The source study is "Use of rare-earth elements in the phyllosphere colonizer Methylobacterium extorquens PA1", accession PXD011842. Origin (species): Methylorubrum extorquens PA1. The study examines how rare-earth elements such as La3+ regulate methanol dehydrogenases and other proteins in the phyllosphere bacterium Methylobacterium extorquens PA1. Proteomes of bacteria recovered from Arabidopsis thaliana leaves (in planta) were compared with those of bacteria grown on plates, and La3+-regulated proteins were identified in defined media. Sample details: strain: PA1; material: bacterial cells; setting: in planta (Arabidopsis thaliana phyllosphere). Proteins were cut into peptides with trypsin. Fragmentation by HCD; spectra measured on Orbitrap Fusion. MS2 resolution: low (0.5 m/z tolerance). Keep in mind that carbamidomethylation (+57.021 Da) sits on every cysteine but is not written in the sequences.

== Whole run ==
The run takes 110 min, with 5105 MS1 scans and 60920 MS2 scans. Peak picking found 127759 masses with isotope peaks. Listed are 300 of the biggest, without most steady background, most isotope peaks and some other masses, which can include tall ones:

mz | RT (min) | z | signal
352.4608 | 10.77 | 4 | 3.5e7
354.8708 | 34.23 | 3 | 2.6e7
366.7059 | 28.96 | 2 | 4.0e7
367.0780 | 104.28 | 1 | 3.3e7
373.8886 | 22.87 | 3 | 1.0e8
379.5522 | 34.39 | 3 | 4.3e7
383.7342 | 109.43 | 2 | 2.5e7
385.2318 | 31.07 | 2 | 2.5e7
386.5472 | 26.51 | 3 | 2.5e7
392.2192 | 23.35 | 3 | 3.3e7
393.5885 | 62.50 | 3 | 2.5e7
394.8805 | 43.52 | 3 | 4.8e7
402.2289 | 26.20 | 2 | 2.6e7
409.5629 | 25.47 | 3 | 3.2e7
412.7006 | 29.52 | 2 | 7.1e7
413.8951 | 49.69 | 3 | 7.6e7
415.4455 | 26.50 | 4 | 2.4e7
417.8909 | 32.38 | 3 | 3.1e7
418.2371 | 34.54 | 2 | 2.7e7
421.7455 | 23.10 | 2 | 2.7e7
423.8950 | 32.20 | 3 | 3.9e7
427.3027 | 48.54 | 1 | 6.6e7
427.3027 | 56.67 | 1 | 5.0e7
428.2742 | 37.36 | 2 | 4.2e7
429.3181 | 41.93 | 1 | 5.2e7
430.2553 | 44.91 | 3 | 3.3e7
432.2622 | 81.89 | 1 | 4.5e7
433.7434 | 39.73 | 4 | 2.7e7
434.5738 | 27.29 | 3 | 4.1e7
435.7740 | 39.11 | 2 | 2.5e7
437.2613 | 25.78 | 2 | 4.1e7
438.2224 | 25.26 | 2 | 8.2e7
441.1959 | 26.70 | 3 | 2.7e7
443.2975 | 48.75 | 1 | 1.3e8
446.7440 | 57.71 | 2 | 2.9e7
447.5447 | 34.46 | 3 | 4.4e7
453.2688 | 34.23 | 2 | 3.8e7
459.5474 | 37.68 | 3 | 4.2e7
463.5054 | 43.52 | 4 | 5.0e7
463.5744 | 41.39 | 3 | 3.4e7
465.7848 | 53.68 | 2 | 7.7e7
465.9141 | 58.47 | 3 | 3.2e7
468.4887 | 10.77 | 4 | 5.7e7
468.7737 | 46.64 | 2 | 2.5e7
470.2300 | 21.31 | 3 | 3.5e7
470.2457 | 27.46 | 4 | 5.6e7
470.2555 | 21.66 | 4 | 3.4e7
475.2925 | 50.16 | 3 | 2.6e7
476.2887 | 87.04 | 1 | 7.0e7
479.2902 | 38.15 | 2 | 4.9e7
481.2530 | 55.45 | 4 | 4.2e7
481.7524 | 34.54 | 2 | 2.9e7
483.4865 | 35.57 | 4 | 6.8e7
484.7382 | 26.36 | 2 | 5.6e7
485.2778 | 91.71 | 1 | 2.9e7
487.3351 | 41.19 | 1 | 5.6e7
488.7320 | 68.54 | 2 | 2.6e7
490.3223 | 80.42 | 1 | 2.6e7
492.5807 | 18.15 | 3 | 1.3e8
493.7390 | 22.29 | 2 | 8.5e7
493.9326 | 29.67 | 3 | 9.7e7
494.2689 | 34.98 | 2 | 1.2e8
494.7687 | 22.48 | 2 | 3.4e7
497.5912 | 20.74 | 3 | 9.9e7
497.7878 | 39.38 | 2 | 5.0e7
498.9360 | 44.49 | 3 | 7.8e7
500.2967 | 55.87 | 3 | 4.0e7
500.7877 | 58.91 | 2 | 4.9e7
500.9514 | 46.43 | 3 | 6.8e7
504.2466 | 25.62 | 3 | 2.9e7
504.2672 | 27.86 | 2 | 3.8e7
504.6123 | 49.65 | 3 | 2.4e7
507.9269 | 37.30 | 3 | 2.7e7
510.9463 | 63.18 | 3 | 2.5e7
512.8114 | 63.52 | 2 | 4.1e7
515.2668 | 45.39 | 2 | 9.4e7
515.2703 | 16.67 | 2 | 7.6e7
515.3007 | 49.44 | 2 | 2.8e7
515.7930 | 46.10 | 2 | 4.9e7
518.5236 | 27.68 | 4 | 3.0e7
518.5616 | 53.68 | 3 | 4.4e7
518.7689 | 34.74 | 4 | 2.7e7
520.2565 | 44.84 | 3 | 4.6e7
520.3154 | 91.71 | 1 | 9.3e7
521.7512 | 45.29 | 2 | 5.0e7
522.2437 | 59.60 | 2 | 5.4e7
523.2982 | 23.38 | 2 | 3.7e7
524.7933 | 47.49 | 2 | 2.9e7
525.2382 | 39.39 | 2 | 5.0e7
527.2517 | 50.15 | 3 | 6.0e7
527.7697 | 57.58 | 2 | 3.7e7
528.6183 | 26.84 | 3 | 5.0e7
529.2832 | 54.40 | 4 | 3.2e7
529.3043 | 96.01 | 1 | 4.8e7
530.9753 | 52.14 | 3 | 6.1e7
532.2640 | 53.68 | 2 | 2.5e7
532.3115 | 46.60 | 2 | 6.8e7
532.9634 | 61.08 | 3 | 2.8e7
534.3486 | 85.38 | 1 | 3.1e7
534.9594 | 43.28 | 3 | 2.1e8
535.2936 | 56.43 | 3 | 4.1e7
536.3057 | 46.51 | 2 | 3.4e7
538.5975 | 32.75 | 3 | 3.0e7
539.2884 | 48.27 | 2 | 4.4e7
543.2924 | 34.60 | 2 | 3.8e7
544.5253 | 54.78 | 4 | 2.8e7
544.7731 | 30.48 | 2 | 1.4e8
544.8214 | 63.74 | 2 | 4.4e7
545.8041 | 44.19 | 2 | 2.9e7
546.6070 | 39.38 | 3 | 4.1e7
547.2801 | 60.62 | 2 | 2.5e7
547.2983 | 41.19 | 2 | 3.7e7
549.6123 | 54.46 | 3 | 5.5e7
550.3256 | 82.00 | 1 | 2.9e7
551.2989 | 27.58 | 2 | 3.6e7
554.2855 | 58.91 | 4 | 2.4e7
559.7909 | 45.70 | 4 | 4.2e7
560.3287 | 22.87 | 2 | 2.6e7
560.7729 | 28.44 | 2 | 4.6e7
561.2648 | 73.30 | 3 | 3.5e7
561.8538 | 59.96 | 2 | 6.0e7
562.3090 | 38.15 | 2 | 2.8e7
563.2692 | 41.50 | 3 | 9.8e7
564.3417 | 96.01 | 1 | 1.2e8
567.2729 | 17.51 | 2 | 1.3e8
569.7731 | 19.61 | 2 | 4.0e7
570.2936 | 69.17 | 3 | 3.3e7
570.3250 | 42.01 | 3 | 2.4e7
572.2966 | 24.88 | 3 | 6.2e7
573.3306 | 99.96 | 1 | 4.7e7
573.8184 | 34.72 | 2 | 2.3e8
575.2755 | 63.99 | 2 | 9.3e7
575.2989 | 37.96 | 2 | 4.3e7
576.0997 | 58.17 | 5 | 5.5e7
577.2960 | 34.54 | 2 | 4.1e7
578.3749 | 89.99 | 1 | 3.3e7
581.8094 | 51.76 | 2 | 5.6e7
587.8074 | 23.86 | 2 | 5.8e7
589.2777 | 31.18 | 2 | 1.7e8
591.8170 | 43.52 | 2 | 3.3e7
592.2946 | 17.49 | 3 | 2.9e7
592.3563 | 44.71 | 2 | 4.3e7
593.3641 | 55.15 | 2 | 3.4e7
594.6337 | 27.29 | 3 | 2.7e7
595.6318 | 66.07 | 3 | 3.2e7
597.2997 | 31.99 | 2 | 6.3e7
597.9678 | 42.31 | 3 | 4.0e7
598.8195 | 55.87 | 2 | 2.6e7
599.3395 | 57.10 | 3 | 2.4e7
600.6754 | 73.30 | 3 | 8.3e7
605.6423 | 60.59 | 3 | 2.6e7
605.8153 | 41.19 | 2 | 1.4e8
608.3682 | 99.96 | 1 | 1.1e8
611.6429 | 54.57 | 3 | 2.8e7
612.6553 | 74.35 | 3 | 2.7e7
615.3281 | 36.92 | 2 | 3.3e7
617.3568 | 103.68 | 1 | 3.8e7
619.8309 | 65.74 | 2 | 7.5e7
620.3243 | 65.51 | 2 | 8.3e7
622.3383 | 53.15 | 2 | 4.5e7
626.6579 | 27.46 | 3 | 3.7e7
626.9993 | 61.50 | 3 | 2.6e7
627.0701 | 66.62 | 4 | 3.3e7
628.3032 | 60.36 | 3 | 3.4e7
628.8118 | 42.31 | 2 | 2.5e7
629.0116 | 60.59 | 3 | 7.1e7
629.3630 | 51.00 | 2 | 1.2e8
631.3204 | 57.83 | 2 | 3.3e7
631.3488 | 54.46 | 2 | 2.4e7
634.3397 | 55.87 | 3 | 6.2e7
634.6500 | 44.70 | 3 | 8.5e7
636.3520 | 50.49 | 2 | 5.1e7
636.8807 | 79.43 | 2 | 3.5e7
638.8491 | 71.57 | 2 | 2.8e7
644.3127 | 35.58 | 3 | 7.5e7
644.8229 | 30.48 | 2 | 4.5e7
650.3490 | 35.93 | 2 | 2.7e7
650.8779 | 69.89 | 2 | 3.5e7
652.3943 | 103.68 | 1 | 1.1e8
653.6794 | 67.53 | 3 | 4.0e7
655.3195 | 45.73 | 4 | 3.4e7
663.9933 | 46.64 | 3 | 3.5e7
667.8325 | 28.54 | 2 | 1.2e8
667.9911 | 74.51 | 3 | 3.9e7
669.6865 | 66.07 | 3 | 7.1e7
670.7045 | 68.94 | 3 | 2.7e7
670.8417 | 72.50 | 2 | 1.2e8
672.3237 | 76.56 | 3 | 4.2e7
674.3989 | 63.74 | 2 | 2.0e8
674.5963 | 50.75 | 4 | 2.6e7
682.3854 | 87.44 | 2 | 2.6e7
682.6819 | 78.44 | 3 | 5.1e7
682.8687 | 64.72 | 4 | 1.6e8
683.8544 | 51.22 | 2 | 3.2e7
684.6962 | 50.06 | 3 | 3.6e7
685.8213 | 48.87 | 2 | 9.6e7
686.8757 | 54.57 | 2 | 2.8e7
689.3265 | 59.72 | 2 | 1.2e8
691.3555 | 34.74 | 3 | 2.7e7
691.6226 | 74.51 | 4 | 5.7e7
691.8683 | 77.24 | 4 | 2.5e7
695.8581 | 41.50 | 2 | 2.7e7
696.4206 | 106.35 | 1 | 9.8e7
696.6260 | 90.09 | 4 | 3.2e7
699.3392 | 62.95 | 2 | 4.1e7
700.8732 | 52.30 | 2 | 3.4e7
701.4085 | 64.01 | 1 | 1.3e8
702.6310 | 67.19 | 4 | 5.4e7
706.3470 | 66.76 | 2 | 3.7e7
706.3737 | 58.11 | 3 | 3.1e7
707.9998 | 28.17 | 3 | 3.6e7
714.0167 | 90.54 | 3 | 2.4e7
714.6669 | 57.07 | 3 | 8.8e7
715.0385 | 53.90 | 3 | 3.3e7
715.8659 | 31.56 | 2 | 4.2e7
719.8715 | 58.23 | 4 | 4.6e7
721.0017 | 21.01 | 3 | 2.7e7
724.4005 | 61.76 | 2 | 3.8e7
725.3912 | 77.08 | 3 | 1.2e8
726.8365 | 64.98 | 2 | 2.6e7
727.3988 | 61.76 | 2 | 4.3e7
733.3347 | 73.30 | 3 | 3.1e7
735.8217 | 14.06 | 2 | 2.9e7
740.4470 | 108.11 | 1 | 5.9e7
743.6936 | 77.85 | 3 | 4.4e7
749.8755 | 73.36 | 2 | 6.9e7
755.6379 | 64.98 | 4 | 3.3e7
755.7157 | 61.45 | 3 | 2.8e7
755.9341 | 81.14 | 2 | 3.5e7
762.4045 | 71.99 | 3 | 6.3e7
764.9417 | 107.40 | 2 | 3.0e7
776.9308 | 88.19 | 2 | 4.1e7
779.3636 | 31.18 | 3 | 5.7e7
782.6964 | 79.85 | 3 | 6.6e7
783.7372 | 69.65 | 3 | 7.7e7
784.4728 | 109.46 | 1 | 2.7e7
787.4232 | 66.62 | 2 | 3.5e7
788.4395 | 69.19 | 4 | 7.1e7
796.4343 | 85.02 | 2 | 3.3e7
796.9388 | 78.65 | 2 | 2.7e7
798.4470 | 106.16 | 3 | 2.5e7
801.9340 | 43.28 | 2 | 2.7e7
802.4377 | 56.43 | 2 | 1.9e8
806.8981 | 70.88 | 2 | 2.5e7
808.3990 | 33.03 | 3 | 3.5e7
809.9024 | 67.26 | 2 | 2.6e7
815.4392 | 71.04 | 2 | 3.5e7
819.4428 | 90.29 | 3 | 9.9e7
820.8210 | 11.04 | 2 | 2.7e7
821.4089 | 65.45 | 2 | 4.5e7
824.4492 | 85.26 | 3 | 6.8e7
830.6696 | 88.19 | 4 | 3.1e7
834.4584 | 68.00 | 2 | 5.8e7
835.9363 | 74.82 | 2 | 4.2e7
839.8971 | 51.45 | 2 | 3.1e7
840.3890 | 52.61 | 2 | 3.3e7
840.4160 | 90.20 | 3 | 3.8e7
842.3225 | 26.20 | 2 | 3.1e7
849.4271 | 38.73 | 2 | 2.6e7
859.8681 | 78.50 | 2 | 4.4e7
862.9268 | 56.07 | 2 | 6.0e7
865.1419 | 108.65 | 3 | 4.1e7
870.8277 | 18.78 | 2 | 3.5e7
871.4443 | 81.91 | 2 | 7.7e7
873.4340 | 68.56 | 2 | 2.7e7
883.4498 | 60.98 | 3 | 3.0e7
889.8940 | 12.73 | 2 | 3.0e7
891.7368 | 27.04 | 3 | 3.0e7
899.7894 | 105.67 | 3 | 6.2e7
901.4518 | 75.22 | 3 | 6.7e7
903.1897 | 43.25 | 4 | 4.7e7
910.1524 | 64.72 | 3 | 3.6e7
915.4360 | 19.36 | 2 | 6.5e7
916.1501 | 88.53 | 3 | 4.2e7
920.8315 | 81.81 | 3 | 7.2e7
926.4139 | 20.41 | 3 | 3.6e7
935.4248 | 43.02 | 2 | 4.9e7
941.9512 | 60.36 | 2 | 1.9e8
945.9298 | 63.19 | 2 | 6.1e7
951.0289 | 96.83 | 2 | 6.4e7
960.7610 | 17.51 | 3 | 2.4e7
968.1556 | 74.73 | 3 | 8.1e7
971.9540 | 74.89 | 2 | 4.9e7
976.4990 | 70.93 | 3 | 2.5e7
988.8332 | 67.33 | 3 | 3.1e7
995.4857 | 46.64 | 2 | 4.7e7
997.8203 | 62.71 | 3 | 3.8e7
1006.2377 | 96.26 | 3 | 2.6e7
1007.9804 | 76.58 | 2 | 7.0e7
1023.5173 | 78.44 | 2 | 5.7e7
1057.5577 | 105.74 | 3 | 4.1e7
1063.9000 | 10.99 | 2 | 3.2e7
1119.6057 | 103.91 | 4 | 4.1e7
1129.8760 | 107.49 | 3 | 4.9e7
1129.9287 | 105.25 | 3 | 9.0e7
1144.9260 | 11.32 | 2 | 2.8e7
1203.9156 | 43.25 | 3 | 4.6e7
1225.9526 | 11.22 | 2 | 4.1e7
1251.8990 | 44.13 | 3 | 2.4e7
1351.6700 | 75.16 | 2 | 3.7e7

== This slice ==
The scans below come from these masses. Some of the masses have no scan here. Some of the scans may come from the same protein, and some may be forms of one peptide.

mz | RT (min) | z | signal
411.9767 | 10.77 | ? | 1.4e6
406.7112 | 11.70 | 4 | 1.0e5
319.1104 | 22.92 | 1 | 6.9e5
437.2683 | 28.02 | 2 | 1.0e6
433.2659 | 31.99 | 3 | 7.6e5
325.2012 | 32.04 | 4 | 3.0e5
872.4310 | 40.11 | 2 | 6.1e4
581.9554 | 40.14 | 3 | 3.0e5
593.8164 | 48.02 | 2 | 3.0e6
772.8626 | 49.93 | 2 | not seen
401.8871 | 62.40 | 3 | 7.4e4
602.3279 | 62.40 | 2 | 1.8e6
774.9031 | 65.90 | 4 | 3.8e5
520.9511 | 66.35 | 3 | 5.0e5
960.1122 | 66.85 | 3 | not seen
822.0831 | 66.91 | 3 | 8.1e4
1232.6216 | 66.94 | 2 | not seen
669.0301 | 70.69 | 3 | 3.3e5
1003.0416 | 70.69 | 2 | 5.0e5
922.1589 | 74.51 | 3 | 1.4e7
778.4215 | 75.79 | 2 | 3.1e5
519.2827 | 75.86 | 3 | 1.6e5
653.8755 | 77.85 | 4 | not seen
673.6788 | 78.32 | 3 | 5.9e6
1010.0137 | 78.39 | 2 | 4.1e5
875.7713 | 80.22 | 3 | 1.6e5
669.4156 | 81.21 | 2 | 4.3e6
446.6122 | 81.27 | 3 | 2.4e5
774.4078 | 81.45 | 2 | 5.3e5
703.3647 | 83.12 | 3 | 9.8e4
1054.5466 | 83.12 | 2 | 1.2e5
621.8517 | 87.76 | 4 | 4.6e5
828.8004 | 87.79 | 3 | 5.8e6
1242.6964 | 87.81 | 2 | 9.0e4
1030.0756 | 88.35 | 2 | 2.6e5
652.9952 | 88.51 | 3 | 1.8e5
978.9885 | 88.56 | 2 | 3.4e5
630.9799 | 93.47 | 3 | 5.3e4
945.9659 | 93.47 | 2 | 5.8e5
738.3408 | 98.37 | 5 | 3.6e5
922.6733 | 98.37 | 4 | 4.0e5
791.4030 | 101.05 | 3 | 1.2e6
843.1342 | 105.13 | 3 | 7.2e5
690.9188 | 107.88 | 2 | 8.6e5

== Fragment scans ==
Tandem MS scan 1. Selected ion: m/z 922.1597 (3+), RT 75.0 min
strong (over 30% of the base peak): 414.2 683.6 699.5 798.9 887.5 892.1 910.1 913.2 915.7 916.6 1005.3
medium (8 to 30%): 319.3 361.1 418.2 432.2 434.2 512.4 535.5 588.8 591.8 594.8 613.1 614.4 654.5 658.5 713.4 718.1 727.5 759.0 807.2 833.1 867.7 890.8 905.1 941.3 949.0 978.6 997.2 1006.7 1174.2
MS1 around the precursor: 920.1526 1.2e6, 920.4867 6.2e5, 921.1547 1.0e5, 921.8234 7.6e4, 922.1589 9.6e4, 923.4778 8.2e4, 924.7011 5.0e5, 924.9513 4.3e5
Explained peaks: none made
Assignment: unidentified

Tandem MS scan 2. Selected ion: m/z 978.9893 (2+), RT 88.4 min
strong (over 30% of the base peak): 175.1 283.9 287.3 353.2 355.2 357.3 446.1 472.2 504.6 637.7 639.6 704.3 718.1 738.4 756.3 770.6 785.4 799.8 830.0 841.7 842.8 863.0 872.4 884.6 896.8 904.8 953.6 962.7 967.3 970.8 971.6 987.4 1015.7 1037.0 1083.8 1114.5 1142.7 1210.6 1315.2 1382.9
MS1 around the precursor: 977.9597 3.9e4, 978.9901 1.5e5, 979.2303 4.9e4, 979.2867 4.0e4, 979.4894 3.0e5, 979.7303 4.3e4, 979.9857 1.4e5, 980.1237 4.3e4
Explained peaks: 472.2 (y4), 770.6 (y7), 841.7 (y8), 1083.8 (y10), 1382.9 (y13), 446.1 (b4), 987.4 (b9), 639.6 (y6-18), 175.1 (y1 or a2)
Assignment: MAQDEPDSLEALNAIIAR
Estimated confidence: 90%
Protein: Type-4 uracil-DNA glycosylase (KEC54_12990, A0AAX3WPS6, Methylorubrum extorquens)

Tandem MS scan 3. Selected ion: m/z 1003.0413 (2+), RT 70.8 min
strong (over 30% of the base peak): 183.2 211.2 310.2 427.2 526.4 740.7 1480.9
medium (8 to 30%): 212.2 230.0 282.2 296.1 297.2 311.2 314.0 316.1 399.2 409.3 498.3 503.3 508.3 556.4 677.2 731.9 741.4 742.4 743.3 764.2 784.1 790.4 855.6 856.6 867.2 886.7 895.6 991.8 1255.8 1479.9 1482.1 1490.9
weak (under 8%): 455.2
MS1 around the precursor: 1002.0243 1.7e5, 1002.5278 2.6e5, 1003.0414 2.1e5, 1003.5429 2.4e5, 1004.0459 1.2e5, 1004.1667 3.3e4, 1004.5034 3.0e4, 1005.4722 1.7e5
Explained peaks: 556.4 (y6), 742.4 (y8), 855.6 (y9), 1479.9 (y16), 740.7 (y16^2), 790.4 (y17^2), 314.0 (b3), 427.2 (b4), 526.4 (b5), 296.1 (b3-18), 409.3 (b4-18), 508.3 (b5-18), 399.2 (a4), 498.3 (a5), 743.3 (y8 13C), 856.6 (y9 13C)
Assignment: SEPLVPGATQAVLGEGPVGAR
Estimated confidence: 90%
Protein: Type-4 uracil-DNA glycosylase (KEC54_12990, A0AAX3WPS6, Methylorubrum extorquens)

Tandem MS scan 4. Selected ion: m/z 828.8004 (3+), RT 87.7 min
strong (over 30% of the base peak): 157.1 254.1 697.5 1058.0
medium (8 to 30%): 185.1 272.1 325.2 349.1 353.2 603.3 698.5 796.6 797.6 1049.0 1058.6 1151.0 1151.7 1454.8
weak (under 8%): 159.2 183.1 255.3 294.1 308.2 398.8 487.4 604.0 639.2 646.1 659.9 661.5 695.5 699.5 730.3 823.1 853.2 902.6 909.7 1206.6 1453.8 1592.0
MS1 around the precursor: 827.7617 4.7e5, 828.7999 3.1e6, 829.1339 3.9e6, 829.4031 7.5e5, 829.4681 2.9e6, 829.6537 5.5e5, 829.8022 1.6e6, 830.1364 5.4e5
Explained peaks: 159.2 (y3^2), 487.4 (y5), 697.5 (y7), 349.1 (y7^2), 796.6 (y8), 398.8 (y8^2), 909.7 (y9), 1453.8 (y14), 1058.0 (y20^2), 1151.0 (y22^2), 185.1 (b2), 272.1 (b3), 254.1 (b3-18), 353.2 (b4-18), 157.1 (a2 or y1-18), 823.1 (parent-18^3), 698.5 (y7 13C), 797.6 (y8 13C)
Assignment: AISVPTLVLHGEDDQIVPIVAAAR
Estimated confidence: 90%
Protein: Non-heme haloperoxidase (TK0001_1926, A0A2N9AMF4, Methylorubrum extorquens)

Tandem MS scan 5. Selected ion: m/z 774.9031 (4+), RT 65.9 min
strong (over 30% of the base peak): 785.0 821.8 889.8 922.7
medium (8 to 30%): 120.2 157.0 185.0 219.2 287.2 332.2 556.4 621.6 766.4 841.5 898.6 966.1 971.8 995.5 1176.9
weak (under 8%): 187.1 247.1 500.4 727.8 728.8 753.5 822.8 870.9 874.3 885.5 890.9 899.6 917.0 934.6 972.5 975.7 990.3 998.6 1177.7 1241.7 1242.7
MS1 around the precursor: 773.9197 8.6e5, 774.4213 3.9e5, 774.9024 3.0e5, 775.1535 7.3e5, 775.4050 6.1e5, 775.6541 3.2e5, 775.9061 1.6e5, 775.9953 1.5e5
Explained peaks: 841.5 (y8), 898.6 (y9), 1241.7 (y12), 621.6 (y12^2), 1176.9 (y22^2), 785.0 (y22^3), 889.8 (y25^3), 922.7 (y26^3), 971.8 (y27^3), 995.5 (y28^3), 185.0 (b2), 332.2 (b3), 157.0 (a2 or y1-18), 821.8 (y23-18^3 or b24-18^3), 120.2 (immonium F), 1242.7 (y12 13C)
Assignment: IAFVGEQPGDQEDRQGKPFVGPAGQLLSR
Estimated confidence: 90%
Protein: Type-4 uracil-DNA glycosylase (KEC54_12990, A0AAX3WPS6, Methylorubrum extorquens)

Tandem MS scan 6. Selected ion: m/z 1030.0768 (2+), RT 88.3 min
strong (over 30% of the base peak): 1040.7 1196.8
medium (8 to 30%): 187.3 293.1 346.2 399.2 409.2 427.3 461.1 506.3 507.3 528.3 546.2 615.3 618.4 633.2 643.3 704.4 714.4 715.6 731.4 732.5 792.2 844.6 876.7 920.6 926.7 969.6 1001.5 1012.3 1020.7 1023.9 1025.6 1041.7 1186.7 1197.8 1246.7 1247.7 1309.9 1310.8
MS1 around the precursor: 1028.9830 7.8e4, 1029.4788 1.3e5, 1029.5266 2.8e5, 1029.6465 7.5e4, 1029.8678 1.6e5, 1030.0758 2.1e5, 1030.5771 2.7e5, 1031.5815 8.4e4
Explained peaks: 618.4 (y7), 731.4 (y8), 844.6 (y9), 1040.7 (y11), 1196.8 (y13), 1309.9 (y14), 293.1 (b2), 920.6 (b9), 714.4 (y8-17), 732.5 (b7-18), 1001.5 (b10-18), 1041.7 (y11 13C), 1197.8 (y13 13C)
Assignment: EYVTASVIGVPVILGNSAAAK
Estimated confidence: 90%
Protein: AsmA-like C-terminal domain-containing protein (KEC54_18655, A0AAX3WAH9, Methylorubrum extorquens)

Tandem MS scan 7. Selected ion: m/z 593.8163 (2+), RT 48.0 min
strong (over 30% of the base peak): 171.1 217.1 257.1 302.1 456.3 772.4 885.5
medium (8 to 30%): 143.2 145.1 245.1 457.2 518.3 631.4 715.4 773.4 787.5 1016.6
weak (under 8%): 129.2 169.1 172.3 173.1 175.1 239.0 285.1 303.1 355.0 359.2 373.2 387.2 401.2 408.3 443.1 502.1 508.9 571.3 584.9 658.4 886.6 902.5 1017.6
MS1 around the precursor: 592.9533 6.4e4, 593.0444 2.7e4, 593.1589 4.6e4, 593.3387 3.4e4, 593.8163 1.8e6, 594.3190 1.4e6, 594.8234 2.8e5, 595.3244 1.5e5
Explained peaks: 175.1 (y1), 359.2 (y3), 456.3 (y4), 571.3 (y5), 658.4 (y6), 715.4 (y7), 772.4 (y8), 885.5 (y9), 1016.6 (y10), 508.9 (y10^2), 171.1 (b2), 302.1 (b3), 143.2 (a2), 387.2 (a4), 584.9 (parent-18^2), 457.2 (y4 13C), 773.4 (y8 13C), 886.6 (y9 13C), 1017.6 (y10 13C)
Assignment: AVMLGGSDPALR
Estimated confidence: 99%
Protein: DUF1476 family protein (KEC54_06430, A0A1P8QJS1, Methylorubrum extorquens)

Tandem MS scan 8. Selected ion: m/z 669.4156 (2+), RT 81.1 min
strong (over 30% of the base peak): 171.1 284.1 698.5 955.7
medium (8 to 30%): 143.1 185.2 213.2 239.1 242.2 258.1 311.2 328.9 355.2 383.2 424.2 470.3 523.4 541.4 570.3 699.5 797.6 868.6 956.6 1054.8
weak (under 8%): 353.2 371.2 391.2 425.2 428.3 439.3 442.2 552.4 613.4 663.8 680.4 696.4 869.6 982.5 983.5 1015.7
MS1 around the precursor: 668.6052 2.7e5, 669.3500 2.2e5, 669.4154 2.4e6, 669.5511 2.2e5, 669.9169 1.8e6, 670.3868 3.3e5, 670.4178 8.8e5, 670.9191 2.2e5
Explained peaks: 391.2 (y3), 698.5 (y6), 797.6 (y7), 868.6 (y8), 955.7 (y9), 1054.8 (y10), 171.1 (b2), 284.1 (b3), 383.2 (b4), 470.3 (b5), 541.4 (b6), 242.2 (y2-18), 680.4 (y6-18), 523.4 (b6-18), 143.1 (a2), 699.5 (y6 13C), 956.6 (y9 13C)
Assignment: AVLVSAVPPLMLK
Estimated confidence: 99%
Protein: Non-heme haloperoxidase (TK0001_1926, A0A2N9AMF4, Methylorubrum extorquens)

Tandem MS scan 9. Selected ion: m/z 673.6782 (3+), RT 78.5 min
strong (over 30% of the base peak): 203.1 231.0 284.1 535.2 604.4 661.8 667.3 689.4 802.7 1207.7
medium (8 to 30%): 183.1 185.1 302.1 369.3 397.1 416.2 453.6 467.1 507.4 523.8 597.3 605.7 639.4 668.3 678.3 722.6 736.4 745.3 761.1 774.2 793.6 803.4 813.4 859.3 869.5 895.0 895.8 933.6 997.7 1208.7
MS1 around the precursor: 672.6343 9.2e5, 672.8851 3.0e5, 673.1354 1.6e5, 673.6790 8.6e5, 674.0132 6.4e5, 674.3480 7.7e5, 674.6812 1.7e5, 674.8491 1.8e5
Explained peaks: 507.4 (y4), 997.7 (y8), 1207.7 (y10), 604.4 (y10^2), 689.4 (y12^2), 802.7 (y14^2), 895.0 (y16^2), 597.3 (y16^3), 231.0 (b2), 302.1 (b3), 416.2 (b4), 793.6 (y14-18^2), 284.1 (b3-18), 203.1 (a2), 859.3 (b16^2 or y15^2), 1208.7 (y10 13C)
Assignment: TEANPEGLPIEVFDGFRK
Estimated confidence: 90%
Protein: Non-heme haloperoxidase (TK0001_1926, A0A2N9AMF4, Methylorubrum extorquens)

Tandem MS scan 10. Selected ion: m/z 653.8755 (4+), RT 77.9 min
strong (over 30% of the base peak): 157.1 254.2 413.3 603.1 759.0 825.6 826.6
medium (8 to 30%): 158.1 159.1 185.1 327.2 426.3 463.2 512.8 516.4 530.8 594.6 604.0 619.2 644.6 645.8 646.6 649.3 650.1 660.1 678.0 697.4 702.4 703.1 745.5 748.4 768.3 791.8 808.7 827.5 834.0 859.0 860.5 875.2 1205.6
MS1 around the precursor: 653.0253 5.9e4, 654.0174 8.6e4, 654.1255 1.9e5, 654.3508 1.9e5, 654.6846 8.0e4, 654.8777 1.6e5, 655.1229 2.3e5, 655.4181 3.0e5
Against scan 4, this peptide measures about 128.09 Da heavier. The peaks in common include that scan's b2. Shifted by that mass, divided by the ion's charge: scan 4's y7 to 825.6 (y8 here), y7^2 to 413.3 (y8^2 here).
Explained peaks: 516.4 (y5), 825.6 (y8), 413.3 (y8^2), 791.8 (y15^2), 644.6 (y18^3), 748.4 (y21^3), 185.1 (b2), 254.2 (b3-18), 157.1 (a2), 826.6 (y8 13C)
Assignment: AISVPTLVLHGEDDQIVPIVAAARK
Estimated confidence: 90%
Protein: Non-heme haloperoxidase (TK0001_1926, A0A2N9AMF4, Methylorubrum extorquens)

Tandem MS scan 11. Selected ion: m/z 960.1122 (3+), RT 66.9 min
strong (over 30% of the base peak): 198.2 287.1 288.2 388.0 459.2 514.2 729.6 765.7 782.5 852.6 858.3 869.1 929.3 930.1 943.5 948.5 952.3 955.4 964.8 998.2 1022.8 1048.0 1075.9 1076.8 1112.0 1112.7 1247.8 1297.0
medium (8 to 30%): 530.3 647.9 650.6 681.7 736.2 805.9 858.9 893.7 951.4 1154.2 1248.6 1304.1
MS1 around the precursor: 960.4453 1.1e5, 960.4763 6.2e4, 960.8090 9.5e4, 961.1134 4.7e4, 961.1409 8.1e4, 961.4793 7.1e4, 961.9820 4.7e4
Explained peaks: 288.2 (y2), 852.6 (y7), 951.4 (y8), 1022.8 (y9), 1297.0 (y24^2), 287.1 (b3), 647.9 (b12^2), 729.6 (b13^2), 858.3 (b16^2), 893.7 (b17^2), 929.3 (b18^2), 964.8 (b19^2)
Assignment: SAQVSEGHDMDHYAADAAAVAQHLDLR
Estimated confidence: 90%
Protein: Non-heme haloperoxidase (TK0001_1926, A0A2N9AMF4, Methylorubrum extorquens)

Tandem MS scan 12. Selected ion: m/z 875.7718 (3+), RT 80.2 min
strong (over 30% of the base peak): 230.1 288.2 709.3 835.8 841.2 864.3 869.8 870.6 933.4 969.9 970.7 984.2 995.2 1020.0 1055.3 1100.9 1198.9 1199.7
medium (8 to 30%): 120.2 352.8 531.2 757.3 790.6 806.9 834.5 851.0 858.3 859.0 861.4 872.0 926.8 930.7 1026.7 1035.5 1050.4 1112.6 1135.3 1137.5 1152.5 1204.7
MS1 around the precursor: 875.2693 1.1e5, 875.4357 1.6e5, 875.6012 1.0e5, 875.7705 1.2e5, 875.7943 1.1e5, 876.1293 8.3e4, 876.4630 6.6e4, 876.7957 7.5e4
Explained peaks: none made
Assignment: unassigned

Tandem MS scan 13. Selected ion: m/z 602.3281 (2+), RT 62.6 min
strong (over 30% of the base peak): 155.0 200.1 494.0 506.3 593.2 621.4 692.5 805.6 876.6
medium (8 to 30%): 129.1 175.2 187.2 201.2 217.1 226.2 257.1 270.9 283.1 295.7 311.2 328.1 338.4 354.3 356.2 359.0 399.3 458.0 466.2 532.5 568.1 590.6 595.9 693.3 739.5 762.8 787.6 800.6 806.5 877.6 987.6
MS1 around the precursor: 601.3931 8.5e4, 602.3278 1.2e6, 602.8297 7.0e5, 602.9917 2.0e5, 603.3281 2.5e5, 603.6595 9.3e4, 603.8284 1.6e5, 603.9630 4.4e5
Explained peaks: 175.2 (y1), 506.3 (y4), 621.4 (y5), 692.5 (y6), 805.6 (y7), 876.6 (y8), 129.1 (b2), 200.1 (b3), 328.1 (b4), 399.3 (b5), 787.6 (y7-18), 987.6 (y9-17), 311.2 (b4-17), 593.2 (parent-18^2), 693.3 (y6 13C), 806.5 (y7 13C), 877.6 (y8 13C)
Assignment: AGAQALADFAIR
Estimated confidence: 99%
Protein: DUF1476 family protein (KEC54_06430, A0A1P8QJS1, Methylorubrum extorquens)

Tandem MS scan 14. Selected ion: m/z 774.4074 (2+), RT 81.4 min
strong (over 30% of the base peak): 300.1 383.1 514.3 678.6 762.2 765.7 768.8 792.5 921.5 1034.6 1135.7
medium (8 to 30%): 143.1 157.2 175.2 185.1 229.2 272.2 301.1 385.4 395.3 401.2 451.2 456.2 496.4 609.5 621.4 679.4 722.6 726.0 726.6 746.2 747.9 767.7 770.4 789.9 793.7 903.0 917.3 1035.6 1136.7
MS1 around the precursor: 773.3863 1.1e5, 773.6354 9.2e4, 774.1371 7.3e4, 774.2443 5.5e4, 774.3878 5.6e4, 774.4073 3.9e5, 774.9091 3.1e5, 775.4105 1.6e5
Explained peaks: 175.2 (y1), 451.2 (y3), 621.4 (y5), 678.6 (y6), 792.5 (y7), 921.5 (y8), 1034.6 (y9), 1135.7 (y10), 185.1 (b2), 300.1 (b3), 514.3 (b5), 395.3 (b4-18), 496.4 (b5-18), 609.5 (b6-18), 272.2 (a3), 385.4 (a4), 157.2 (a2 or y1-18), 765.7 (parent-18^2), 679.4 (y6 13C), 1035.6 (y9 13C), 1136.7 (y10 13C)
Assignment: ALDLTLENGGLFER
Estimated confidence: 99%
Protein: AsmA-like C-terminal domain-containing protein (KEC54_18655, A0AAX3WAH9, Methylorubrum extorquens)

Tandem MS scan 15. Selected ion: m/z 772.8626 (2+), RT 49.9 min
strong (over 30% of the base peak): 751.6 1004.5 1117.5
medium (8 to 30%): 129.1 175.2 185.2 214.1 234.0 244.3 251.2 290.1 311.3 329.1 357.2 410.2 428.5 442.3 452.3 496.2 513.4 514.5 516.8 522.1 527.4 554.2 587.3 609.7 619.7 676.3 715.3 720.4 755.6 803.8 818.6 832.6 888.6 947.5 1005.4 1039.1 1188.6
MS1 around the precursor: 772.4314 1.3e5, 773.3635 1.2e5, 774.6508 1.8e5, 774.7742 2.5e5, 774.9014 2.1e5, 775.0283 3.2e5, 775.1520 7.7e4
Explained peaks: 175.2 (y1), 290.1 (y2), 832.6 (y8), 947.5 (y9), 1004.5 (y10), 1117.5 (y11), 1188.6 (y12), 129.1 (b2), 357.2 (b4), 587.3 (y5-18), 410.2 (b5-18), 513.4 (a6), 1005.4 (y10 13C)
Assignment: GAVEALGDGGLAEDDR
Estimated confidence: 99%
Protein: AsmA-like C-terminal domain-containing protein (KEC54_18655, A0AAX3WAH9, Methylorubrum extorquens)

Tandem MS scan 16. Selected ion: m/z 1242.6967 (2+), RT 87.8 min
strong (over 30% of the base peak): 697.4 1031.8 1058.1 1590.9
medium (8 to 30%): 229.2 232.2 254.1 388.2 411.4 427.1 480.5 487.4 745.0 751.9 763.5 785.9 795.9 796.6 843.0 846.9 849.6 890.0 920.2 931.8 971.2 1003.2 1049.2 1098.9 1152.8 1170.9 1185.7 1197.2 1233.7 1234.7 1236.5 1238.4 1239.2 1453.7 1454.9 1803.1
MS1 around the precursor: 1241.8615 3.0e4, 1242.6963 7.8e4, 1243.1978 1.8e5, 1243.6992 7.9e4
Same neutral mass as scan 4, at another charge and at about the same time. Recurring here: that scan's y5, y7, y8, y14 and y20^2.
Explained peaks: 388.2 (y4), 487.4 (y5), 697.4 (y7), 796.6 (y8), 1152.8 (y11), 1453.7 (y14), 1590.9 (y15), 795.9 (y15^2), 1803.1 (y17), 1058.1 (y20^2), 1031.8 (b10), 229.2 (y2-17), 254.1 (b3-18), 763.5 (b8-18), 1233.7 (parent-18^2), 1454.9 (y14 13C)
Assignment: AISVPTLVLHGEDDQIVPIVAAAR
Estimated confidence: 90%
Protein: Non-heme haloperoxidase (TK0001_1926, A0A2N9AMF4, Methylorubrum extorquens)

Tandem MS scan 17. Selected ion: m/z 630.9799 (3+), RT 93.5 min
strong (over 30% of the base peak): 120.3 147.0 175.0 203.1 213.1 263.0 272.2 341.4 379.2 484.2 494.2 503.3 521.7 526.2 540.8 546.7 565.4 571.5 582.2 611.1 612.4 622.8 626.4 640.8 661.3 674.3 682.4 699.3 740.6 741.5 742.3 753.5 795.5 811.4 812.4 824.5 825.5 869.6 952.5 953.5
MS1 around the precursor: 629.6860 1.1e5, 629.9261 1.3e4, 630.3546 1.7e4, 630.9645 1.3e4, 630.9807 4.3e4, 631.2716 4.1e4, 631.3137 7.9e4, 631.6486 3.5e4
Compared with scan 9, this peptide measures about 128.09 Da lighter. Shifted by that mass, divided by the ion's charge: that scan's y4 to 379.2 (y3 here), y8 to 869.6 (y7 here), y10^2 to 540.8 (y9^2 here).
Explained peaks: 175.0 (y1), 379.2 (y3), 494.2 (y4), 869.6 (y7), 540.8 (y9^2), 795.5 (y14^2), 203.1 (a2), 699.3 (b7 or b13^2), 120.3 (immonium F)
Assignment: TEANPEGLPIEVFDGFR
Estimated confidence: 99%
Protein: Non-heme haloperoxidase (TK0001_1926, A0A2N9AMF4, Methylorubrum extorquens)

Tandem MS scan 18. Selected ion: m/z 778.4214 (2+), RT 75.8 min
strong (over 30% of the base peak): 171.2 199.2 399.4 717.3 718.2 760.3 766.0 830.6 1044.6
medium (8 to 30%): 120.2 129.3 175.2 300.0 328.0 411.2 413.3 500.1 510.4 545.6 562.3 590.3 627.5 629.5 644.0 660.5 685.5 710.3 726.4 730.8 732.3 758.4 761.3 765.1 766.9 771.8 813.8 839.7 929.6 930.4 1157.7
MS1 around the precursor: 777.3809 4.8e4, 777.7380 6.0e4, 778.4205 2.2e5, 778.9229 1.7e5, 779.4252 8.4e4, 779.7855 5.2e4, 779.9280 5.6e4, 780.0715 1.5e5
Explained peaks: 175.2 (y1), 545.6 (y4), 660.5 (y5), 717.3 (y6), 830.6 (y7), 929.6 (y8), 1044.6 (y9), 1157.7 (y10), 199.2 (b2), 399.4 (b4), 627.5 (b6), 726.4 (b7), 839.7 (b8), 171.2 (a2), 718.2 (y6 13C)
Assignment: VVEALDVIGDEIQR
Estimated confidence: 99%
Protein: Insulinase family protein (BK022_13045, A0A1S1P8R0, Methylorubrum extorquens)

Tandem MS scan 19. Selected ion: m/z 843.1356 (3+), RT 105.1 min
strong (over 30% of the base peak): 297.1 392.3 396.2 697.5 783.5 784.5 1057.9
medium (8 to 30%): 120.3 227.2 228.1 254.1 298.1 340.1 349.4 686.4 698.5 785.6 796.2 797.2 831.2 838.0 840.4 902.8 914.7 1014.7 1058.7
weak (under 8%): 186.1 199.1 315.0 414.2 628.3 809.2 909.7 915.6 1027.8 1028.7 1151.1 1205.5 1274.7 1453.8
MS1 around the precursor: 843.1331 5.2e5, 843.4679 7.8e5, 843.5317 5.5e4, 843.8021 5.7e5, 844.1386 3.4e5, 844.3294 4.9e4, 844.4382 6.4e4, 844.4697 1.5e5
Explained peaks: 697.5 (y7), 349.4 (y7^2), 909.7 (y9), 1453.8 (y14), 1057.9 (y20^2), 315.0 (b3), 414.2 (b4), 297.1 (b3-18), 396.2 (b4-18), 796.2 (y15^2 or y8), 698.5 (y7 13C)
Assignment: [+43.0058]-AISVPTLVLHGEDDQIVPIVAAAR
Estimated confidence: 40%
Protein: Non-heme haloperoxidase (TK0001_1926, A0A2N9AMF4, Methylorubrum extorquens), if the peptide is right

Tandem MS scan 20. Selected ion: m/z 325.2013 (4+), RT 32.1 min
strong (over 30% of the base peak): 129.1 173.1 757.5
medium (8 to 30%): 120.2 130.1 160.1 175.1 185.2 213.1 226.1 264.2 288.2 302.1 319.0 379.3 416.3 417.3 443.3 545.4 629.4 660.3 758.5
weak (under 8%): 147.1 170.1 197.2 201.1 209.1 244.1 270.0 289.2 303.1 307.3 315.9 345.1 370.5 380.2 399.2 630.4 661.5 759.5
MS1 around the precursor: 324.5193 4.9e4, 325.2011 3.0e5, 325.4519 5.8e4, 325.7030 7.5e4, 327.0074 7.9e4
Explained peaks: 147.1 (y1), 416.3 (y3), 545.4 (y4), 660.3 (y5), 757.5 (y6), 379.3 (y6^2), 443.3 (y7^2), 213.1 (b2), 129.1 (y1-18), 399.2 (y3-17), 185.2 (a2), 661.5 (y5 13C), 758.5 (y6 13C)
Assignment: VLSLKPDELRK
Estimated confidence: 99%
Protein: AsmA-like C-terminal domain-containing protein (KEC54_18655, A0AAX3WAH9, Methylorubrum extorquens)

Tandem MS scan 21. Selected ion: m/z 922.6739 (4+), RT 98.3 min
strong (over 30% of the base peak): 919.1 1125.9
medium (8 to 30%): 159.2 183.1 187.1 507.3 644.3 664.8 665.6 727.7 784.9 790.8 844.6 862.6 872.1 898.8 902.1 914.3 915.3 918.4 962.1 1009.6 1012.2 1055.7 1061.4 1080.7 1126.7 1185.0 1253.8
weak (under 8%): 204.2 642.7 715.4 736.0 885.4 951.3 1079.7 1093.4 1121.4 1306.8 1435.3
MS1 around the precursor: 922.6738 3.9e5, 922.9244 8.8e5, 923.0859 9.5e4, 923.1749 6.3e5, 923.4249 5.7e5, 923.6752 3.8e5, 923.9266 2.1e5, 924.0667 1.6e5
Explained peaks: 507.3 (y4), 644.3 (y5), 715.4 (y6), 862.6 (y7), 1009.6 (y8), 1253.8 (y10), 1079.7 (y18^2), 187.1 (b2), 1061.4 (b18^2 or b27^3), 918.4 (parent-18^4), 159.2 (immonium W)
Assignment: DAQPIMFHHGWPLSSDDWDAQMLFFAHQGFR
Estimated confidence: 90%
Protein: Non-heme haloperoxidase (TK0001_1926, A0A2N9AMF4, Methylorubrum extorquens)

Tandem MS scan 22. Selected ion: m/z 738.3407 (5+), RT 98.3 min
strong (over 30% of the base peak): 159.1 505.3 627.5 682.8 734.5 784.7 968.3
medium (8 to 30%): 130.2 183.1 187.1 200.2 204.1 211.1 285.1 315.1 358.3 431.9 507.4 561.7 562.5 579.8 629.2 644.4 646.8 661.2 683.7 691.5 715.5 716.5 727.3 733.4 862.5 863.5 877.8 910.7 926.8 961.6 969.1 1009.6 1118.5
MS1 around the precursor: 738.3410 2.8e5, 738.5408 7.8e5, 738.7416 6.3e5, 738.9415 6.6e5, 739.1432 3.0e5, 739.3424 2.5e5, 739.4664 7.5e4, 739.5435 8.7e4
The same neutral mass as scan 21, at another charge and at about the same time. The peaks in common include that scan's b2, y4, y5, y6, y7 and y8.
Explained peaks: 507.4 (y4), 644.4 (y5), 715.5 (y6), 358.3 (y6^2), 862.5 (y7), 431.9 (y7^2), 1009.6 (y8), 505.3 (y8^2), 627.5 (y10^2), 727.3 (y12^2), 784.7 (y13^2), 877.8 (y14^2), 187.1 (b2), 315.1 (b3), 661.2 (b11^2), 910.7 (b16^2), 968.3 (b17^2), 1118.5 (b19^2), 159.1 (immonium W), 716.5 (y6 13C)
Assignment: DAQPIMFHHGWPLSSDDWDAQMLFFAHQGFR
Estimated confidence: 99%
Protein: Non-heme haloperoxidase (TK0001_1926, A0A2N9AMF4, Methylorubrum extorquens)

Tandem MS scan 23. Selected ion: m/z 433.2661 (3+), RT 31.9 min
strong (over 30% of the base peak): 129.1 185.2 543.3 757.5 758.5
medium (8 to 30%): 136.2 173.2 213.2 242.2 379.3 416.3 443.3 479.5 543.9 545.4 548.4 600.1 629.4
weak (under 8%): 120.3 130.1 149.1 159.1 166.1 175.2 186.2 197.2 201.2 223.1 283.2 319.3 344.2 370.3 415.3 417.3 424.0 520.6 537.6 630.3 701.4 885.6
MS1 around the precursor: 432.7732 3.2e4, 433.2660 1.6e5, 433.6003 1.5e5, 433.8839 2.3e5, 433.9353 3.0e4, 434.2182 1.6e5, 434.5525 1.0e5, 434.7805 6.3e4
Same neutral mass as scan 20, in a different charge state and at about the same time. Shared peaks include that scan's b2, y3, y4, y6, y6^2 and y7^2.
Explained peaks: 416.3 (y3), 545.4 (y4), 757.5 (y6), 379.3 (y6^2), 885.6 (y7), 443.3 (y7^2), 543.3 (y9^2), 600.1 (y10^2), 213.2 (b2), 129.1 (y1-18), 370.3 (y6-18^2), 185.2 (a2), 758.5 (y6 13C)
Assignment: VLSLKPDELRK
Estimated confidence: 99%
Protein: AsmA-like C-terminal domain-containing protein (KEC54_18655, A0AAX3WAH9, Methylorubrum extorquens)

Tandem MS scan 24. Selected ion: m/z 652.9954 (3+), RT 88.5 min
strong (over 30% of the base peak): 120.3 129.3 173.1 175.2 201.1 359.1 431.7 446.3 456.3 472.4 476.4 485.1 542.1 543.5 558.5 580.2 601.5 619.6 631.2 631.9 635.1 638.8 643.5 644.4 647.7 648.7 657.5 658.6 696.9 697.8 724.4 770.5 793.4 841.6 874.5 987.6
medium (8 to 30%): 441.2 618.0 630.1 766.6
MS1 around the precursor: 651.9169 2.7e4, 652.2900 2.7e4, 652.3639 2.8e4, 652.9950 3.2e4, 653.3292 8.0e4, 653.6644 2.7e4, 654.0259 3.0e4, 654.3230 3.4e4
The same neutral mass as scan 2, in a different charge state and at about the same time. Recurring here: scan 2's b4, y4, y7 and y8.
Explained peaks: 175.2 (y1), 472.4 (y4), 543.5 (y5), 657.5 (y6), 770.5 (y7), 841.6 (y8), 643.5 (y12^2), 446.3 (b4), 874.5 (b8), 658.6 (y6 13C)
Assignment: MAQDEPDSLEALNAIIAR
Estimated confidence: 99%
Protein: Type-4 uracil-DNA glycosylase (KEC54_12990, A0AAX3WPS6, Methylorubrum extorquens)

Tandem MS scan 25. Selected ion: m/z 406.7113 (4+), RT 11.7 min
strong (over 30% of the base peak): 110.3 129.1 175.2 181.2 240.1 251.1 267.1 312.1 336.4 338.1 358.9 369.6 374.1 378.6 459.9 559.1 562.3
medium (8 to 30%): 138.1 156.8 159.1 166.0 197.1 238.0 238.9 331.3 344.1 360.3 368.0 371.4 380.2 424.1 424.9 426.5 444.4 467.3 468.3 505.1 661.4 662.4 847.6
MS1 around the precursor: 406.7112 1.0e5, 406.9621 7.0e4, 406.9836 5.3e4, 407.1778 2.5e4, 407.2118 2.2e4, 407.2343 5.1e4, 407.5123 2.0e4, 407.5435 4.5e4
Explained peaks: 175.2 (y1), 338.1 (y2), 238.0 (y3^2), 562.3 (y4), 661.4 (y5), 331.3 (y5^2), 847.6 (y7), 424.1 (y7^2), 459.9 (y8^2), 559.1 (y10^2), 251.1 (b2), 380.2 (b3), 110.3 (immonium H)
Assignment: IHEKPTAGEVSHYR
Estimated confidence: 99%
Protein: Type-4 uracil-DNA glycosylase (KEC54_12990, A0AAX3WPS6, Methylorubrum extorquens)

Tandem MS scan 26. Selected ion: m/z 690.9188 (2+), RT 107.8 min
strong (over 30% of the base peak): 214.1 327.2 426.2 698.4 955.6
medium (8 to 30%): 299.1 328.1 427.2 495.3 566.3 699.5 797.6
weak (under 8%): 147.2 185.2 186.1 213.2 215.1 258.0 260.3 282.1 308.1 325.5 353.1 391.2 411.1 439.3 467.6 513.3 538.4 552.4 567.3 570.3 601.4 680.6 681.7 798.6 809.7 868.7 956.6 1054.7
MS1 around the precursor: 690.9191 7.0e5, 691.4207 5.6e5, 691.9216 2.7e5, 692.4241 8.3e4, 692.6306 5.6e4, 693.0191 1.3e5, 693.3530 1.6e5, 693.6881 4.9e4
Compared with scan 8, the neutral mass is about 43.01 Da heavier. Recurring here: that scan's y3, y6, y7, y9 and y10. Moved by the same mass: scan 8's b2 to 214.1, b3 to 327.2, b4 to 426.2, b5 to 513.3.
Explained peaks: 147.2 (y1), 260.3 (y2), 391.2 (y3), 601.4 (y5), 698.4 (y6), 797.6 (y7), 955.6 (y9), 1054.7 (y10), 214.1 (b2), 327.2 (b3), 426.2 (b4), 513.3 (b5), 495.3 (b5-18), 566.3 (b6-18), 186.1 (a2), 299.1 (a3), 427.2 (b4 13C), 567.3 (b6-18 13C), 699.5 (y6 13C), 798.6 (y7 13C), 956.6 (y9 13C)
Assignment: [+43.0058]-AVLVSAVPPLMLK
Estimated confidence: 90%
Protein: Non-heme haloperoxidase (TK0001_1926, A0A2N9AMF4, Methylorubrum extorquens)

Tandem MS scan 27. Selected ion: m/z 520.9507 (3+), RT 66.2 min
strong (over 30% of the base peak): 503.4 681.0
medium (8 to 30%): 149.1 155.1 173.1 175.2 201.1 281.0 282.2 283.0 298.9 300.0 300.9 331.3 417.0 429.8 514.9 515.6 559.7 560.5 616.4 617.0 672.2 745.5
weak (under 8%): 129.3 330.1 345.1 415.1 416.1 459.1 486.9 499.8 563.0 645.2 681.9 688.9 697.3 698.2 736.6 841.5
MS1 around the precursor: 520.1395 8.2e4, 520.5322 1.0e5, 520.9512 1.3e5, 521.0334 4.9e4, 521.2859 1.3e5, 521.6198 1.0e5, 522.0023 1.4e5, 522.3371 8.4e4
Explained peaks: 175.2 (y1), 331.3 (y2), 429.8 (y7^2), 503.4 (y8^2), 559.7 (y9^2), 681.0 (y11^2), 745.5 (y12^2), 201.1 (b2), 486.9 (b9^2), 841.5 (y7-17), 736.6 (y12-18^2), 173.1 (a2)
Assignment: AEELLFVIGEERR
Estimated confidence: 99%
Protein: DUF1476 family protein (KEC54_06430, A0A1P8QJS1, Methylorubrum extorquens)

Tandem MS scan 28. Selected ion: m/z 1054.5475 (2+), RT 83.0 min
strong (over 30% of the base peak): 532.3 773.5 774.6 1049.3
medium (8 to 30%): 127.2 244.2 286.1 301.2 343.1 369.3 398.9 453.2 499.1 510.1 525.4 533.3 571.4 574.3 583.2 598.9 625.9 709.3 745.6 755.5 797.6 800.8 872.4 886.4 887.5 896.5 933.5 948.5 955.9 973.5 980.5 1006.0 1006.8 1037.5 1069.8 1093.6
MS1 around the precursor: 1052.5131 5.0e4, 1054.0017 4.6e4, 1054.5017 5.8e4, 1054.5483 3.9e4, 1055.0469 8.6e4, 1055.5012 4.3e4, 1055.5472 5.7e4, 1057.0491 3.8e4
Explained peaks: 532.3 (y5), 773.5 (y8), 886.4 (y9), 244.2 (b3), 301.2 (b4), 453.2 (b6-18), 571.4 (a8), 755.5 (y14^2 or y8-18), 533.3 (y5 13C), 887.5 (y9 13C)
Assignment: ATAGVAGATYIFVLPGSPGACK
Estimated confidence: 90%
Protein: Molybdenum cofactor biosynthesis protein B (moaB, A0AAX3WHF0, Methylorubrum extorquens)

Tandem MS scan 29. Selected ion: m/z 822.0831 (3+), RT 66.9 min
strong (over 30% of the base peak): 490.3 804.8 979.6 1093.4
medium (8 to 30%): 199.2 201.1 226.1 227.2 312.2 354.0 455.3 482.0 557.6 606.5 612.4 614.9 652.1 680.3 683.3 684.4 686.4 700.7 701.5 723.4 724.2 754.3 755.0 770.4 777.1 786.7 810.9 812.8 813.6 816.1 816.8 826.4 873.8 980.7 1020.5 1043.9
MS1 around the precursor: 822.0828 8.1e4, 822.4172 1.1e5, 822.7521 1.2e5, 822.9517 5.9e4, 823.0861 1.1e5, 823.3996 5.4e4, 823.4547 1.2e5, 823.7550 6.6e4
Explained peaks: 683.3 (y7), 754.3 (y8), 979.6 (y10), 490.3 (y10^2), 826.4 (y17^2), 201.1 (b2), 686.4 (b7), 614.9 (b13^2), 312.2 (b3-18), 816.1 (parent-18^3), 980.7 (y10 13C)
Assignment: ISELTAAGATLTVEGAPQAGSGSYGR
Estimated confidence: 90%
Protein: AsmA-like C-terminal domain-containing protein (KEC54_18655, A0AAX3WAH9, Methylorubrum extorquens)

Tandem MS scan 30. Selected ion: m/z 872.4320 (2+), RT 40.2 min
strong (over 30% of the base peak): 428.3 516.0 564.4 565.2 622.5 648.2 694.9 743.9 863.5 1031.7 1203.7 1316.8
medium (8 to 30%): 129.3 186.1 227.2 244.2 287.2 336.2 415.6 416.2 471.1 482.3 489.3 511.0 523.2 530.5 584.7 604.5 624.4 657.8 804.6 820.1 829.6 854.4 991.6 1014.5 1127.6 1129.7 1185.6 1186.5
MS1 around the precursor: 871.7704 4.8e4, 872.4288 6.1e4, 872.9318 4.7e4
Against scan 15, the neutral mass is about 199.14 Da heavier. Shared peaks include that scan's b2. Shifted by that mass: scan 15's y2 to 489.3 (y4 here), y8 to 1031.7 (y10 here), y10 to 1203.7 (y12 here), y11 to 1316.8 (y13 here).
Explained peaks: 489.3 (y4), 604.5 (y5), 804.6 (y7), 1031.7 (y10), 1203.7 (y12), 1316.8 (y13), 129.3 (b2), 428.3 (b5), 1014.5 (y10-17), 1129.7 (y11-17), 1185.6 (y12-18), 863.5 (parent-18^2)
Assignment: GAVEALGDGGLAEDDRAK
Estimated confidence: 90%
Protein: AsmA-like C-terminal domain-containing protein (KEC54_18655, A0AAX3WAH9, Methylorubrum extorquens)

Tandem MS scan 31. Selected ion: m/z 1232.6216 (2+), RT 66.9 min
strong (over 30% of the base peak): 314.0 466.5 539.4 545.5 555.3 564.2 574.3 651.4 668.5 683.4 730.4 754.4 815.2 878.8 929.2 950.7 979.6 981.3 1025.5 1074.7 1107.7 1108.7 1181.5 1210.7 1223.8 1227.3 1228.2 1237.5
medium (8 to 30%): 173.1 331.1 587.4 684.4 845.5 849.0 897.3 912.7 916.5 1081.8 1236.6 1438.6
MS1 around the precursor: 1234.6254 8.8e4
The same neutral mass as scan 29, at another charge and at about the same time. Shared peaks include that scan's y7, y8 and y10.
Explained peaks: 539.4 (y5), 683.4 (y7), 754.4 (y8), 979.6 (y10), 1107.7 (y12), 1236.6 (y13), 916.5 (y20-18^2), 1210.7 (b13-18), 173.1 (a2), 587.4 (a6), 668.5 (b7-18 or y14^2), 1223.8 (parent-18^2)
Assignment: ISELTAAGATLTVEGAPQAGSGSYGR
Estimated confidence: 90%
Protein: AsmA-like C-terminal domain-containing protein (KEC54_18655, A0AAX3WAH9, Methylorubrum extorquens)

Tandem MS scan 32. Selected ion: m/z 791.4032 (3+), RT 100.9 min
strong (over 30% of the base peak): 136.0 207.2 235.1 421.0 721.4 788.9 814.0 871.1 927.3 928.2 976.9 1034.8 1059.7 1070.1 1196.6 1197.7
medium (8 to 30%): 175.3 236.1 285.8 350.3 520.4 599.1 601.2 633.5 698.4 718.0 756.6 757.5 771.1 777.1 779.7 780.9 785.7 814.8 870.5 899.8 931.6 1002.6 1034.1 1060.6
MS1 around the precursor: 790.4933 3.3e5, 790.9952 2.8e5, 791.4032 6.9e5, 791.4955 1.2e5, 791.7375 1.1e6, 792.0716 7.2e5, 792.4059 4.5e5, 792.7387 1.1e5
Explained peaks: 175.3 (y1), 601.2 (y5), 931.6 (y8), 1002.6 (y9), 1059.7 (y10), 1196.6 (y11), 599.1 (y11^2), 756.6 (y14^2), 814.0 (y15^2), 870.5 (y16^2), 927.3 (y17^2), 976.9 (y18^2), 1034.1 (y19^2), 235.1 (b2), 421.0 (b4), 520.4 (b5), 633.5 (b6), 207.2 (a2), 785.7 (parent-18^3), 136.0 (immonium Y), 1060.6 (y10 13C)
Assignment: AYADVLIDAMIHGASNEALLER
Estimated confidence: 99%
Protein: DUF1476 family protein (KEC54_06430, A0A1P8QJS1, Methylorubrum extorquens)

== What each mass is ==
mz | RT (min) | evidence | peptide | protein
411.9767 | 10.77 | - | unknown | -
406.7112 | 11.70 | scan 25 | IHEKPTAGEVSHYR | Type-4 uracil-DNA glycosylase (A0AAX3WPS6)
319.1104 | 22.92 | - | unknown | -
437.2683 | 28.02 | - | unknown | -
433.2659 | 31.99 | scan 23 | VLSLKPDELRK | AsmA-like C-terminal domain-containing protein (A0AAX3WAH9)
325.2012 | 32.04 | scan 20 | VLSLKPDELRK | AsmA-like C-terminal domain-containing protein (A0AAX3WAH9)
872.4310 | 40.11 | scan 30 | GAVEALGDGGLAEDDRAK | AsmA-like C-terminal domain-containing protein (A0AAX3WAH9)
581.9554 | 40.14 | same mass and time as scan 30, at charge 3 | GAVEALGDGGLAEDDRAK | AsmA-like C-terminal domain-containing protein (A0AAX3WAH9)
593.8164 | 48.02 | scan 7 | AVMLGGSDPALR | DUF1476 family protein (A0A1P8QJS1)
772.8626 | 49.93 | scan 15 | GAVEALGDGGLAEDDR | AsmA-like C-terminal domain-containing protein (A0AAX3WAH9)
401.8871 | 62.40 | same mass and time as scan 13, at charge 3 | AGAQALADFAIR | DUF1476 family protein (A0A1P8QJS1)
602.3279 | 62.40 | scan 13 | AGAQALADFAIR | DUF1476 family protein (A0A1P8QJS1)
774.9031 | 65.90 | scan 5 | IAFVGEQPGDQEDRQGKPFVGPAGQLLSR | Type-4 uracil-DNA glycosylase (A0AAX3WPS6)
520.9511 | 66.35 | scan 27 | AEELLFVIGEERR | DUF1476 family protein (A0A1P8QJS1)
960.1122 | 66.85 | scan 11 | SAQVSEGHDMDHYAADAAAVAQHLDLR | Non-heme haloperoxidase (A0A2N9AMF4)
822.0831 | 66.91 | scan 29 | ISELTAAGATLTVEGAPQAGSGSYGR | AsmA-like C-terminal domain-containing protein (A0AAX3WAH9)
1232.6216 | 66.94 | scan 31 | ISELTAAGATLTVEGAPQAGSGSYGR | AsmA-like C-terminal domain-containing protein (A0AAX3WAH9)
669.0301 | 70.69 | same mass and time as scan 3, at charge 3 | SEPLVPGATQAVLGEGPVGAR | Type-4 uracil-DNA glycosylase (A0AAX3WPS6)
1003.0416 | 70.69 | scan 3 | SEPLVPGATQAVLGEGPVGAR | Type-4 uracil-DNA glycosylase (A0AAX3WPS6)
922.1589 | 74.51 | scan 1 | unknown | -
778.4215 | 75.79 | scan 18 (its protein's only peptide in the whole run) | VVEALDVIGDEIQR | Insulinase family protein (A0A1S1P8R0) (rests on one peptide)
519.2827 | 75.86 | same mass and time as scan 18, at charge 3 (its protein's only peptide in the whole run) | VVEALDVIGDEIQR | Insulinase family protein (A0A1S1P8R0) (rests on one peptide)
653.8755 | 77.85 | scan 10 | AISVPTLVLHGEDDQIVPIVAAARK | Non-heme haloperoxidase (A0A2N9AMF4)
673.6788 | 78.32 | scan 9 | TEANPEGLPIEVFDGFRK | Non-heme haloperoxidase (A0A2N9AMF4)
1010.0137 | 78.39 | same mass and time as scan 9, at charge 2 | TEANPEGLPIEVFDGFRK | Non-heme haloperoxidase (A0A2N9AMF4)
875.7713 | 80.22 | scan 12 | unknown | -
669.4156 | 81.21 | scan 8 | AVLVSAVPPLMLK | Non-heme haloperoxidase (A0A2N9AMF4)
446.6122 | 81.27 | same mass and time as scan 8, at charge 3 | AVLVSAVPPLMLK | Non-heme haloperoxidase (A0A2N9AMF4)
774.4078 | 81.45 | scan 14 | ALDLTLENGGLFER | AsmA-like C-terminal domain-containing protein (A0AAX3WAH9)
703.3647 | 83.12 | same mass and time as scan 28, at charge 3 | ATAGVAGATYIFVLPGSPGACK | moaB
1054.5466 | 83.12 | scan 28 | ATAGVAGATYIFVLPGSPGACK | moaB
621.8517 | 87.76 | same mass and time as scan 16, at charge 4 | AISVPTLVLHGEDDQIVPIVAAAR | Non-heme haloperoxidase (A0A2N9AMF4)
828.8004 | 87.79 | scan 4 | AISVPTLVLHGEDDQIVPIVAAAR | Non-heme haloperoxidase (A0A2N9AMF4)
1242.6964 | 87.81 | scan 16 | AISVPTLVLHGEDDQIVPIVAAAR | Non-heme haloperoxidase (A0A2N9AMF4)
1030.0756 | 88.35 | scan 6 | EYVTASVIGVPVILGNSAAAK | AsmA-like C-terminal domain-containing protein (A0AAX3WAH9)
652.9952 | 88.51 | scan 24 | MAQDEPDSLEALNAIIAR | Type-4 uracil-DNA glycosylase (A0AAX3WPS6)
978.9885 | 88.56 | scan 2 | MAQDEPDSLEALNAIIAR | Type-4 uracil-DNA glycosylase (A0AAX3WPS6)
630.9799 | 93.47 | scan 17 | TEANPEGLPIEVFDGFR | Non-heme haloperoxidase (A0A2N9AMF4)
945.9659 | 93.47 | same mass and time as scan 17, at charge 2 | TEANPEGLPIEVFDGFR | Non-heme haloperoxidase (A0A2N9AMF4)
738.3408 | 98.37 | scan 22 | DAQPIMFHHGWPLSSDDWDAQMLFFAHQGFR | Non-heme haloperoxidase (A0A2N9AMF4)
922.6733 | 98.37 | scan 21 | DAQPIMFHHGWPLSSDDWDAQMLFFAHQGFR | Non-heme haloperoxidase (A0A2N9AMF4)
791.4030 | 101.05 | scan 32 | AYADVLIDAMIHGASNEALLER | DUF1476 family protein (A0A1P8QJS1)
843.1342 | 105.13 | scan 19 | [+43.0058]-AISVPTLVLHGEDDQIVPIVAAAR (only a guess) | Non-heme haloperoxidase (A0A2N9AMF4), if the peptide is right
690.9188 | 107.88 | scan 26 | [+43.0058]-AVLVSAVPPLMLK | Non-heme haloperoxidase (A0A2N9AMF4)

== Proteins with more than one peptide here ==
- Scans 2, 3, 5, 24 and 25: 4 peptides of Type-4 uracil-DNA glycosylase (KEC54_12990, A0AAX3WPS6, Methylorubrum extorquens). These scans cover residues 289-356 and 387-400 of its 485 residues.
- Scans 4, 8, 9, 10, 11, 16, 17, 21, 22 and 26: 7 peptides of Non-heme haloperoxidase (TK0001_1926, A0A2N9AMF4, Methylorubrum extorquens). These scans cover residues 21-51, 63-89, 120-150 and 216-240 of its 278 residues. Scan 19 may belong here too.
- Scans 6, 14, 15, 20, 23, 29, 30 and 31: 6 peptides of AsmA-like C-terminal domain-containing protein (KEC54_18655, A0AAX3WAH9, Methylorubrum extorquens). These scans cover residues 140-165, 233-250, 527-540 and 548-579 of its 632 residues.
- Scans 7, 13, 27 and 32: 4 peptides of DUF1476 family protein (KEC54_06430, A0A1P8QJS1, Methylorubrum extorquens). These scans cover residues 11-23, 29-40, 51-72 and 91-102 of its 119 residues.